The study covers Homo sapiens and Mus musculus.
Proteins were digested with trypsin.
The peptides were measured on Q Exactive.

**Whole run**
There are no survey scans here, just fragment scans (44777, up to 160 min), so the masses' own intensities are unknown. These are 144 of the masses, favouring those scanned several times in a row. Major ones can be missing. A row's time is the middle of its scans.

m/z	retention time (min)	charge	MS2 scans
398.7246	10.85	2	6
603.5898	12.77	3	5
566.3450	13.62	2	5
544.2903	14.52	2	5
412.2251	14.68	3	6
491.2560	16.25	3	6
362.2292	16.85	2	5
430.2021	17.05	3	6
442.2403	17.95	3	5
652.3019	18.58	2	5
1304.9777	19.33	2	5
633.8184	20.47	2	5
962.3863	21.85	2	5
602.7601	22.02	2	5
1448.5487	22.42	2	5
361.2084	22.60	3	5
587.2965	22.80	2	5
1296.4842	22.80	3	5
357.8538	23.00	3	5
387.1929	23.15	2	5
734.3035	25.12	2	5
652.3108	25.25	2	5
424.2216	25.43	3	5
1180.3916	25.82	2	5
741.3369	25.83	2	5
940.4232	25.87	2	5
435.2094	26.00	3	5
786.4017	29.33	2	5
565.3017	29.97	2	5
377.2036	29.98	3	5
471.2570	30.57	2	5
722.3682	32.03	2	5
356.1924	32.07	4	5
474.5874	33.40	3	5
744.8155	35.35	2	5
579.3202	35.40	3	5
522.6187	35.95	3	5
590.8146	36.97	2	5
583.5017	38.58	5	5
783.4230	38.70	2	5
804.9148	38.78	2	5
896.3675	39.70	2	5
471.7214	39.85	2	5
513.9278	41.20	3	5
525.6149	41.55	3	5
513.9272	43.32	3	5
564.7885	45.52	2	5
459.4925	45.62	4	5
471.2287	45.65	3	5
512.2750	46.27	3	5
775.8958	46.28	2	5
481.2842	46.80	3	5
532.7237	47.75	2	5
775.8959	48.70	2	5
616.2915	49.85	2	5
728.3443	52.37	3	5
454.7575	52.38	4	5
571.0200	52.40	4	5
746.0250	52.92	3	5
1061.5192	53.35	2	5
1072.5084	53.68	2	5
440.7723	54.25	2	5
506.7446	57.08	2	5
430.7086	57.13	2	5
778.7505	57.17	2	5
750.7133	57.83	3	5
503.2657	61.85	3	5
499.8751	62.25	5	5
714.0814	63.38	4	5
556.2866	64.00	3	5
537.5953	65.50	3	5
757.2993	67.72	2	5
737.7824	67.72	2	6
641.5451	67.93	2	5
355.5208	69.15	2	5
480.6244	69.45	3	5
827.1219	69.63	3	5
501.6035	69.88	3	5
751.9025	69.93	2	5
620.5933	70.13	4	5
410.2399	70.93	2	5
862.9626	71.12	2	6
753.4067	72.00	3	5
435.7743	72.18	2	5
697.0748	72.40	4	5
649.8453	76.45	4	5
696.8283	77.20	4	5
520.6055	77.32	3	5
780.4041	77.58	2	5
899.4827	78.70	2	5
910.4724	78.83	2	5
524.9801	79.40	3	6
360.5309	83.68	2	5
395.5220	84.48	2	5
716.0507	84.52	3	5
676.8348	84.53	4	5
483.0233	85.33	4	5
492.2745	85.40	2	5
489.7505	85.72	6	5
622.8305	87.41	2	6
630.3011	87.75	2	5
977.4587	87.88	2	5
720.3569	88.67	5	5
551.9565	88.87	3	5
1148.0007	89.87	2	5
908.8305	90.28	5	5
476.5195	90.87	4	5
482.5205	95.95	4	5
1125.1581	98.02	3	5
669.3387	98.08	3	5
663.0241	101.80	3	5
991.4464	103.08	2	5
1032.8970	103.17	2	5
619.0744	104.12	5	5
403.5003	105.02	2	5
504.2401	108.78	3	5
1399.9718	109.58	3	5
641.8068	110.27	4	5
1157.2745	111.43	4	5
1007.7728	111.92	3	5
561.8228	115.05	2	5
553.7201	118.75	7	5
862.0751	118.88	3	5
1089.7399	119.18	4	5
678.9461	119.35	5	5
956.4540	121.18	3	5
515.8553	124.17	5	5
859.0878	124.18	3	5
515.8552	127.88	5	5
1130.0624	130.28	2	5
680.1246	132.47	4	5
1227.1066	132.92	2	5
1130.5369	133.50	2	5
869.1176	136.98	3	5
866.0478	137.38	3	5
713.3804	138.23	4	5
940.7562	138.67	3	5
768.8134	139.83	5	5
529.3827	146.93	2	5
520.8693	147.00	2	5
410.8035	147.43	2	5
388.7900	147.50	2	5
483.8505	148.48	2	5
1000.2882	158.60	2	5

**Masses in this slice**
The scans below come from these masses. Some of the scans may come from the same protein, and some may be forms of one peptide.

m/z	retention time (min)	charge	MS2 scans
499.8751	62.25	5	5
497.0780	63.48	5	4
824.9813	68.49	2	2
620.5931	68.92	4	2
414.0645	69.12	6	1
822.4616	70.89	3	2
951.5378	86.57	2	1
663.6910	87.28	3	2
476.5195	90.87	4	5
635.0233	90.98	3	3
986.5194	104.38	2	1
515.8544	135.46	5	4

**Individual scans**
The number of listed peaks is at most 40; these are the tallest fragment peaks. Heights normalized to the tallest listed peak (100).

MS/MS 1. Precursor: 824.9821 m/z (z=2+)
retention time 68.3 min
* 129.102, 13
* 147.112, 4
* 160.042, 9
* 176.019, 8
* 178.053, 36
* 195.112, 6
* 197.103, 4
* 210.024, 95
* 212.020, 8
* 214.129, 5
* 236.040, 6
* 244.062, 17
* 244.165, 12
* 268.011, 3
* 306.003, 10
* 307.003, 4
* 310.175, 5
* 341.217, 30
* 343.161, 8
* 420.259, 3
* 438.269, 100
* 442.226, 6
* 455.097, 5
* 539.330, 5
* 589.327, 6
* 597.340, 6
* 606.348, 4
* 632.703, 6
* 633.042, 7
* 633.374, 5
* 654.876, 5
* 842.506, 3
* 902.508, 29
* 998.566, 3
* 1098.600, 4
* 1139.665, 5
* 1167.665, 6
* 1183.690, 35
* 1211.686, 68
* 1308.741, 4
What each peak is:
* 129.102 = y1-H2O
* 147.112 = y1
* 195.112 = PP internal
* 197.103 = b2-NH3
* 214.129 = b2
* 244.165 = y2
* 341.217 = y3
* 420.259 = y4-H2O
* 438.269 = y4
* 597.340 = b11-H2O²⁺
* 606.348 = b11²⁺
* 654.876 = b12²⁺
* 1098.600 = b10
* 1183.690 = a11
* 1211.686 = b11
* 1308.741 = b12
Candidate peptides:
#1 GRPKAPQVYTIPPPK	98%

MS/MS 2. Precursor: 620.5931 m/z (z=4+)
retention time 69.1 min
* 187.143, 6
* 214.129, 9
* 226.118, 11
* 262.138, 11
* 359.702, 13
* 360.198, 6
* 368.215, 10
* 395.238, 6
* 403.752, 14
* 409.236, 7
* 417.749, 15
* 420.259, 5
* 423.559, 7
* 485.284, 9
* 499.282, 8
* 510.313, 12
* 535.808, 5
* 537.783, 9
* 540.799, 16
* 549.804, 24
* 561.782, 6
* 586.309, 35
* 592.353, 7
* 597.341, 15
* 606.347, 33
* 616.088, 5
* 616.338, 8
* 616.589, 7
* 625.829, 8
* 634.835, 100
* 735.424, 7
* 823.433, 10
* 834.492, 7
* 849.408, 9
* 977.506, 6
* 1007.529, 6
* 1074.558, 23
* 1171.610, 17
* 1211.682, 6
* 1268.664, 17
Compared with scan 1, this peptide measures about 830.39 Da heavier. Shared peaks include that scan's b2, b11 and b11²⁺. Moved by the same mass: that scan's y1 to 977.506 (y8 here), y2 to 1074.558 (y9 here), y3 to 1171.610 (y10 here), y4 to 1268.664 (y11 here).
What each peak is:
* 214.129 = b2
* 226.118 = PQ internal
* 262.138 = y2
* 359.702 = b7-NH3²⁺
* 368.215 = b7²⁺
* 409.236 = b8-NH3²⁺
* 417.749 = b8²⁺
* 420.259 = PPPK internal
* 423.559 = y11³⁺
* 499.282 = b9²⁺
* 510.313 = b5
* 537.783 = y9²⁺
* 540.799 = b10-H2O²⁺
* 549.804 = b10²⁺
* 586.309 = y10²⁺
* 597.341 = b11-H2O²⁺
* 606.347 = b11²⁺
* 616.088 = precursor-H2O⁴⁺
* 616.338 = precursor-NH3⁴⁺
* 616.589 = precursor-NH3⁴⁺ M+1
* 625.829 = y11-H2O²⁺
* 634.835 = y11²⁺
* 735.424 = b7
* 823.433 = y14²⁺
* 834.492 = b8
* 849.408 = y7
* 977.506 = y8
* 1074.558 = y9
* 1171.610 = y10
* 1211.682 = b11
* 1268.664 = y11
Candidate peptides:
#1 GRPKAPQVYTIPPPKEQMAKDK	99%

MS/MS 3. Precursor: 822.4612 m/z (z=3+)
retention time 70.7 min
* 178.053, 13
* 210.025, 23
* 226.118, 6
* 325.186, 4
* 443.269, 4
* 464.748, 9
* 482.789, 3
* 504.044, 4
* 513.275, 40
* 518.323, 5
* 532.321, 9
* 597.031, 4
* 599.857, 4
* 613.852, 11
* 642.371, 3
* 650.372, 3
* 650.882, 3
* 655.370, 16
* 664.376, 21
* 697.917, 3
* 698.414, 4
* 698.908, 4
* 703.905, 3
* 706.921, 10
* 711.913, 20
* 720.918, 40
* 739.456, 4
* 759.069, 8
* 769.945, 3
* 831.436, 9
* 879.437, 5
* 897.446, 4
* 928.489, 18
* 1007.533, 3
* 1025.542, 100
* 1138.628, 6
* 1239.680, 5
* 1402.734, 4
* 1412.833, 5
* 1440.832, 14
What each peak is:
* 226.118 = PQ internal
* 325.186 = PQV internal
* 443.269 = b4
* 464.748 = y8²⁺
* 482.789 = b9²⁺
* 513.275 = y9²⁺
* 532.321 = b10²⁺
* 613.852 = b11²⁺
* 655.370 = b12-H2O²⁺
* 664.376 = b12²⁺
* 711.913 = b13-H2O²⁺
* 720.918 = b13²⁺
* 739.456 = b7
* 831.436 = y7
* 928.489 = y8
* 1007.533 = y9-H2O
* 1025.542 = y9
* 1138.628 = y10
* 1239.680 = y11
* 1402.734 = y12
* 1412.833 = a13
* 1440.832 = b13
Candidate peptides:
#1 TKGRPKAPQVYTIPPPKEQMAK	90%

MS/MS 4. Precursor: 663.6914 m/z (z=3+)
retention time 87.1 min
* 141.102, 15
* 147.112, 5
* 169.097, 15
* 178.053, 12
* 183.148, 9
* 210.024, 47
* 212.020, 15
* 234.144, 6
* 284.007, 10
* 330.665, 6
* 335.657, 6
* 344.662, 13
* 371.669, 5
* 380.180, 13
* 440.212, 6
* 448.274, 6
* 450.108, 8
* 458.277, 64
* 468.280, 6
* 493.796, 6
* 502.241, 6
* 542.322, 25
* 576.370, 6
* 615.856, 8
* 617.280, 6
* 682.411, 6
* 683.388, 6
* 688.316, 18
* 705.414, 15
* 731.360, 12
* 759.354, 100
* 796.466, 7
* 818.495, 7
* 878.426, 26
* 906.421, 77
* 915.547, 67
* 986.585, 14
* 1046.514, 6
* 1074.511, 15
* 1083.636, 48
What each peak is:
* 141.102 = PA-CO internal
* 147.112 = y1
* 169.097 = PA internal
* 234.144 = y2
* 335.657 = b6-H2O²⁺
* 344.662 = b6²⁺
* 371.669 = b7-NH3²⁺
* 380.180 = b7²⁺
* 448.274 = y4
* 458.277 = y8²⁺
* 468.280 = PIEK internal
* 493.796 = y9²⁺
* 502.241 = b9²⁺
* 542.322 = y10²⁺
* 576.370 = y5
* 615.856 = y11²⁺
* 617.280 = b5
* 682.411 = PIEKTI internal
* 688.316 = b6
* 705.414 = y6
* 731.360 = a7
* 759.354 = b7
* 818.495 = y7
* 878.426 = a8
* 906.421 = b8
* 915.547 = y8
* 986.585 = y9
* 1046.514 = a10
* 1074.511 = b10
* 1083.636 = y10
Candidate peptides:
#1 C[Carbamidomethyl]RVNSAAFPAPIEKTISK	99%

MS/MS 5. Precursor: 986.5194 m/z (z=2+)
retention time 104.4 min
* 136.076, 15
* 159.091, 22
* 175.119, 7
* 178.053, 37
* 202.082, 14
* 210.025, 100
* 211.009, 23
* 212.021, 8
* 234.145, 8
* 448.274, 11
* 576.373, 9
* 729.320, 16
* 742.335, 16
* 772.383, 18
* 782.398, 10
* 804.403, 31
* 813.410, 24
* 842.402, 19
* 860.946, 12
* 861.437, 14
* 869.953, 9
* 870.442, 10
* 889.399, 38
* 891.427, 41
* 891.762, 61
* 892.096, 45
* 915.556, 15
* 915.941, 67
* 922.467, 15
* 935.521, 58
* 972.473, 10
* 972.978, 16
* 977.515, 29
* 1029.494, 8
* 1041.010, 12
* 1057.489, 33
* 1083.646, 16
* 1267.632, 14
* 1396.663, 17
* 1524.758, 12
What each peak is:
* 234.145 = y2
* 448.274 = y4
* 576.373 = y5
* 742.335 = b7
* 804.403 = b15-H2O²⁺
* 813.410 = b15²⁺
* 860.946 = b16-H2O²⁺
* 861.437 = b16-NH3²⁺
* 869.953 = b16²⁺
* 889.399 = b8
* 915.556 = y8
* 977.515 = precursor-H2O²⁺
* 1029.494 = a10
* 1057.489 = b10
* 1083.646 = y10
* 1267.632 = b12
* 1396.663 = b13
* 1524.758 = b14
Candidate peptides:
#1 C[Pyro-carbamidomethyl]RVNSAAFPAPIEKTISK	35%

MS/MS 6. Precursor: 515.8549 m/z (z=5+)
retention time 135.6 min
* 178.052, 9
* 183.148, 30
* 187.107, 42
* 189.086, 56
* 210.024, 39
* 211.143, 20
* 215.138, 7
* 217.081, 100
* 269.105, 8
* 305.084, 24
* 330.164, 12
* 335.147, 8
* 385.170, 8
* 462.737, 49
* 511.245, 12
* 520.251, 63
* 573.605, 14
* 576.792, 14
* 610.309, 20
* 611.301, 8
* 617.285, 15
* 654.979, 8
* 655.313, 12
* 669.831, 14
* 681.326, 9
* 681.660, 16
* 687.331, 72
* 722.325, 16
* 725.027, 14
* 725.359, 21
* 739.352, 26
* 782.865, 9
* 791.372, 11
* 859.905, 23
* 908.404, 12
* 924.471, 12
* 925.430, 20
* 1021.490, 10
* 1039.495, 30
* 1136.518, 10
What each peak is:
* 183.148 = LP-CO internal
* 187.107 = b2
* 189.086 = SE-CO internal
* 211.143 = LP internal
* 217.081 = SE internal
* 269.105 = MH internal
* 330.164 = SEL internal
* 335.147 = y2
* 385.170 = b4-H2O
* 462.737 = y7²⁺
* 511.245 = y8-H2O²⁺
* 520.251 = y8²⁺
* 573.605 = y13³⁺
* 576.792 = y9²⁺
* 610.309 = y4
* 617.285 = y14³⁺
* 654.979 = y15³⁺
* 655.313 = y15³⁺ M+1
* 669.831 = y10²⁺
* 687.331 = y16³⁺
* 722.325 = y5-NH3
* 725.027 = y17³⁺
* 725.359 = y17³⁺ M+1
* 739.352 = y5
* 782.865 = y12-NH3²⁺
* 791.372 = y12²⁺
* 859.905 = y13²⁺
* 924.471 = y7
* 925.430 = y14²⁺
* 1021.490 = y8-H2O
* 1039.495 = y8
Candidate peptides:
#1 SVSELPIMHQDWLN[Deamidated]GKEFKC[Carbamidomethyl]R	99%

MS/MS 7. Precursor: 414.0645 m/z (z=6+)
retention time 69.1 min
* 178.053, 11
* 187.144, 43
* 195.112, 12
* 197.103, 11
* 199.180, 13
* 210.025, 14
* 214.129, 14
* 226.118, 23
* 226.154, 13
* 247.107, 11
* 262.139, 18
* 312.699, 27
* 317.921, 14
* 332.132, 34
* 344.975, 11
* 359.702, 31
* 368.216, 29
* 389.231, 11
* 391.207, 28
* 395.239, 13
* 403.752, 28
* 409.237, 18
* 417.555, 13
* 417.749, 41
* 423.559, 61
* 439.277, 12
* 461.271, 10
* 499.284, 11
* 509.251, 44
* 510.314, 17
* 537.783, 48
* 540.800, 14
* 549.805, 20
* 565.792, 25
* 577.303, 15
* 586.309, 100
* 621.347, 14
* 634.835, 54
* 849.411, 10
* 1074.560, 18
Same neutral mass as scan 2, in a different charge state and at about the same time. Recurring here: that scan's b10²⁺, y2, y7, y9, y9²⁺, y10²⁺, y11²⁺ and y11³⁺.
What each peak is:
* 195.112 = PP internal
* 197.103 = b2-NH3
* 214.129 = b2
* 226.118 = PQ internal
* 226.154 = PK internal
* 262.139 = y2
* 359.702 = b7-NH3²⁺
* 368.216 = b7²⁺
* 391.207 = y10³⁺
* 409.237 = b8-NH3²⁺
* 417.749 = b8²⁺
* 423.559 = y11³⁺
* 439.277 = b4
* 461.271 = y4
* 499.284 = b9²⁺
* 510.314 = b5
* 537.783 = y9²⁺
* 540.800 = b10-H2O²⁺
* 549.805 = b10²⁺
* 577.303 = y10-H2O²⁺
* 586.309 = y10²⁺
* 634.835 = y11²⁺
* 849.411 = y7
* 1074.560 = y9
Candidate peptides:
#1 GRPKAPQVYTIPPPKEQMAKDK	99%

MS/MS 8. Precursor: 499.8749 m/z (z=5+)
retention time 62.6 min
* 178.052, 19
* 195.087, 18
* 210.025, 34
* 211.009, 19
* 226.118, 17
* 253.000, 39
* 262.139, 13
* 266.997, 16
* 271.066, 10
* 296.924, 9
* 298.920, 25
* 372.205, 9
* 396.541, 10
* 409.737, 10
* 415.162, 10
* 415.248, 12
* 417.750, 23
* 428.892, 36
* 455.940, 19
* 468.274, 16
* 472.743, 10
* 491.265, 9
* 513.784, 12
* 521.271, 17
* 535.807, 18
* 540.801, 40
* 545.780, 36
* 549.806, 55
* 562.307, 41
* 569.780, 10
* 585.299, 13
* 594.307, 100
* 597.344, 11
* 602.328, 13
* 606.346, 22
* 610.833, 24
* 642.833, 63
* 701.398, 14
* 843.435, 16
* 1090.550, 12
Compared with scan 7, the neutral mass is about 15.99 Da heavier. Recurring here: scan 7's b8²⁺, b10²⁺ and y2. Moved by the same mass, divided by the ion's charge: scan 7's y9 to 1090.550, y9²⁺ to 545.780, y10²⁺ to 594.307, y10³⁺ to 396.541, y11²⁺ to 642.833.
What each peak is:
* 226.118 = PQ internal
* 262.139 = y2
* 396.541 = y10³⁺
* 417.750 = b8²⁺
* 428.892 = y11³⁺
* 513.784 = y9-CH4SO²⁺
* 540.801 = b10-H2O²⁺
* 545.780 = y9²⁺
* 549.806 = b10²⁺
* 562.307 = y10-CH4SO²⁺
* 585.299 = y10-H2O²⁺
* 594.307 = y10²⁺
* 597.344 = b11-H2O²⁺
* 606.346 = b11²⁺
* 610.833 = y11-CH4SO²⁺
* 642.833 = y11²⁺
* 1090.550 = y9
Candidate peptides:
#1 GRPKAPQVYTIPPPKEQM[Oxidation]AKDK	90%

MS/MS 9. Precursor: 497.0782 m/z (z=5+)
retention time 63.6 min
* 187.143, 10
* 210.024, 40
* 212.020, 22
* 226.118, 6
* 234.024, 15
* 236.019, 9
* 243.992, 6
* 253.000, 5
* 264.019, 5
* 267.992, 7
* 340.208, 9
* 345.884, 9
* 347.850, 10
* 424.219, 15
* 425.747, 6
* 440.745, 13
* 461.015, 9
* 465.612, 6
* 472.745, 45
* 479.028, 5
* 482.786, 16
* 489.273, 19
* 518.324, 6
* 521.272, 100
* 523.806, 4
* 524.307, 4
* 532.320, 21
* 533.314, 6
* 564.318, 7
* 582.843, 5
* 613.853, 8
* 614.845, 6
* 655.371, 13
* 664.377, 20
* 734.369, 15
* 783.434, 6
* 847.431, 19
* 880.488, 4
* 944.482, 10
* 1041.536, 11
Relative to scan 3, the neutral mass is about 15.99 Da heavier. Recurring here: that scan's b9²⁺, b10²⁺, b11²⁺ and b12²⁺. Moved by the same mass, divided by the ion's charge: that scan's y7 to 847.431, y8 to 944.482, y8²⁺ to 472.745, y9 to 1041.536, y9²⁺ to 521.272.
What each peak is:
* 226.118 = PQ internal
* 347.850 = y9³⁺
* 424.219 = y7²⁺
* 440.745 = y8-CH4SO²⁺
* 472.745 = y8²⁺
* 482.786 = b9²⁺
* 489.273 = y9-CH4SO²⁺
* 521.272 = y9²⁺
* 523.806 = b10-NH3²⁺
* 524.307 = b10-NH3²⁺ M+1
* 532.320 = b10²⁺
* 613.853 = b11²⁺
* 655.371 = b12-H2O²⁺
* 664.377 = b12²⁺
* 783.434 = y7-CH4SO
* 847.431 = y7
* 880.488 = y8-CH4SO
* 944.482 = y8
* 1041.536 = y9
Candidate peptides:
#1 TKGRPKAPQVYTIPPPKEQM[Oxidation]AK	90%

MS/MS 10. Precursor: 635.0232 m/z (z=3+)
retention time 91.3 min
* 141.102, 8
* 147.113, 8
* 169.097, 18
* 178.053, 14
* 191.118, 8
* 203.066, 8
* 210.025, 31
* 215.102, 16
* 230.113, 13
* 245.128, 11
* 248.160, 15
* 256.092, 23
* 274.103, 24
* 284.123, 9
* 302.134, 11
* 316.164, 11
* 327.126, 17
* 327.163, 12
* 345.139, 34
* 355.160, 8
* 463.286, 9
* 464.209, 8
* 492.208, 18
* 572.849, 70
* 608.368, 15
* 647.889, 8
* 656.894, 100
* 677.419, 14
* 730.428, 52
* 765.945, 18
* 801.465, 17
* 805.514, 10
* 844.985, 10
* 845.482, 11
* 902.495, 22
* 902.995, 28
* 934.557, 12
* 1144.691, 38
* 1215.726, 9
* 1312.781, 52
What each peak is:
* 141.102 = PA-CO internal
* 147.113 = y1
* 169.097 = PA internal
* 203.066 = N[Deamidated]S internal
* 215.102 = b2
* 230.113 = SAA internal
* 245.128 = FP internal
* 248.160 = y2
* 256.092 = N[Deamidated]SA-H2O internal
* 274.103 = N[Deamidated]SA internal
* 284.123 = b3-H2O
* 302.134 = b3
* 316.164 = AFP internal
* 345.139 = N[Deamidated]SAA internal
* 355.160 = b4-H2O
* 463.286 = y4
* 572.849 = y10²⁺
* 608.368 = y11²⁺
* 647.889 = y12-H2O²⁺
* 656.894 = y12²⁺
* 677.419 = y6
* 730.428 = y13²⁺
* 765.945 = y14²⁺
* 801.465 = y15²⁺
* 805.514 = y7
* 844.985 = y16²⁺
* 845.482 = y16²⁺ M+1
* 902.495 = y17²⁺
* 902.995 = y17²⁺ M+1
* 934.557 = y8
* 1144.691 = y10
* 1215.726 = y11
* 1312.781 = y12
Candidate peptides:
#1 VN[Deamidated]SAAFPAPIEKTISKTK	99%

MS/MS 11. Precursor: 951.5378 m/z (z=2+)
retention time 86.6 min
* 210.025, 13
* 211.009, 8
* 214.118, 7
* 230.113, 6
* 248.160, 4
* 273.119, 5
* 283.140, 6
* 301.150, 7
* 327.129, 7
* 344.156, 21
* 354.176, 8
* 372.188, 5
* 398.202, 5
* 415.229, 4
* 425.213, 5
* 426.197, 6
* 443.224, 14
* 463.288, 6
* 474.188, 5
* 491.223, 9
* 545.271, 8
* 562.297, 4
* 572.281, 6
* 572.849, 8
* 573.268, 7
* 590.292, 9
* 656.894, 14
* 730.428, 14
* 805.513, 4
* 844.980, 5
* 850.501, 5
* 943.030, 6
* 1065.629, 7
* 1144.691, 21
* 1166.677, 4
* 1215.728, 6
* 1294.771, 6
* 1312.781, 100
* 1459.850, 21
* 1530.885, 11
Compared with scan 10, the neutral mass is about 0.99 Da lighter. Shared peaks include scan 10's y7, y10, y10²⁺, y11, y12, y12²⁺, y13²⁺ and y16²⁺. Shifted by that mass: scan 10's b2 to 214.118, b3 to 301.150.
What each peak is:
* 214.118 = b2
* 230.113 = SAA internal
* 248.160 = y2
* 273.119 = NSA internal
* 283.140 = b3-H2O
* 301.150 = b3
* 344.156 = NSAA internal
* 354.176 = b4-H2O
* 372.188 = b4
* 415.229 = a5
* 425.213 = b5-H2O
* 426.197 = b5-NH3
* 443.224 = b5
* 463.288 = y4
* 562.297 = a6
* 572.281 = b6-H2O
* 572.849 = y10²⁺
* 573.268 = b6-NH3
* 590.292 = b6
* 656.894 = y12²⁺
* 730.428 = y13²⁺
* 805.513 = y7
* 844.980 = y16²⁺
* 943.030 = precursor-NH3²⁺
* 1144.691 = y10
* 1215.728 = y11
* 1294.771 = y12-H2O
* 1312.781 = y12
* 1459.850 = y13
* 1530.885 = y14
Candidate peptides:
#1 VNSAAFPAPIEKTISKTK	98%

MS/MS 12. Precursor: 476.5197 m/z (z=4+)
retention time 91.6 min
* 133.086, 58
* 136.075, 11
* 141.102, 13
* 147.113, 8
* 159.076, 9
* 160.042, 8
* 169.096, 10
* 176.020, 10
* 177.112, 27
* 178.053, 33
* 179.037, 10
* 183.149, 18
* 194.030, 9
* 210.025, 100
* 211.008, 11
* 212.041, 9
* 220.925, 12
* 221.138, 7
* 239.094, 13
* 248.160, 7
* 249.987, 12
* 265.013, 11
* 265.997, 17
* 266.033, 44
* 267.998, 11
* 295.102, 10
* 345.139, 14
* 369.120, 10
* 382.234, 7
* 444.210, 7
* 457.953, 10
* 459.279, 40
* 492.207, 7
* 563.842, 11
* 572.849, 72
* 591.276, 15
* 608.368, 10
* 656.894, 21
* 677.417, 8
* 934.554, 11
The same neutral mass as scan 10, at another charge and at about the same time. Recurring here: scan 10's y1, y2, y6, y8, y10²⁺, y11²⁺ and y12²⁺.
What each peak is:
* 147.113 = y1
* 248.160 = y2
* 345.139 = N[Deamidated]SAA internal
* 382.234 = y10³⁺
* 444.210 = b5
* 563.842 = y10-H2O²⁺
* 572.849 = y10²⁺
* 591.276 = b6
* 608.368 = y11²⁺
* 656.894 = y12²⁺
* 677.417 = y6
* 934.554 = y8
Candidate peptides:
#1 VN[Deamidated]SAAFPAPIEKTISKTK	85%

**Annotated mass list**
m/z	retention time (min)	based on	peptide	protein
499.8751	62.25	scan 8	GRPKAPQVYTIPPPKEQM[Oxidation]AKDK	Ighg1
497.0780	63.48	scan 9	TKGRPKAPQVYTIPPPKEQM[Oxidation]AK	Ighg1
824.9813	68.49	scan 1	GRPKAPQVYTIPPPK	Ighg1
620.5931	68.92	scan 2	GRPKAPQVYTIPPPKEQMAKDK	Ighg1
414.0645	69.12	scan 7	GRPKAPQVYTIPPPKEQMAKDK	Ighg1
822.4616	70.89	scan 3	TKGRPKAPQVYTIPPPKEQMAK	Ighg1
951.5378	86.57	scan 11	VNSAAFPAPIEKTISKTK	Ighg1
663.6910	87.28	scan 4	C[Carbamidomethyl]RVNSAAFPAPIEKTISK	Ighg1
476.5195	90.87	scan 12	VN[Deamidated]SAAFPAPIEKTISKTK	Ighg1
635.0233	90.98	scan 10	VN[Deamidated]SAAFPAPIEKTISKTK	Ighg1
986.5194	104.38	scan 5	C[Pyro-carbamidomethyl]RVNSAAFPAPIEKTISK (only a guess)	Ighg1, if the peptide is right
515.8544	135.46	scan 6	SVSELPIMHQDWLN[Deamidated]GKEFKC[Carbamidomethyl]R	Ighg1

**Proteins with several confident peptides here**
- Scans 1, 2, 3, 4, 6, 7, 8, 9, 10, 11 and 12: 6 peptides of Ig gamma-1 chain C region secreted form (Ighg1, P01868, Mus musculus). These scans cover residues 179-239 of its 324 residues. Scan 5 may belong here too.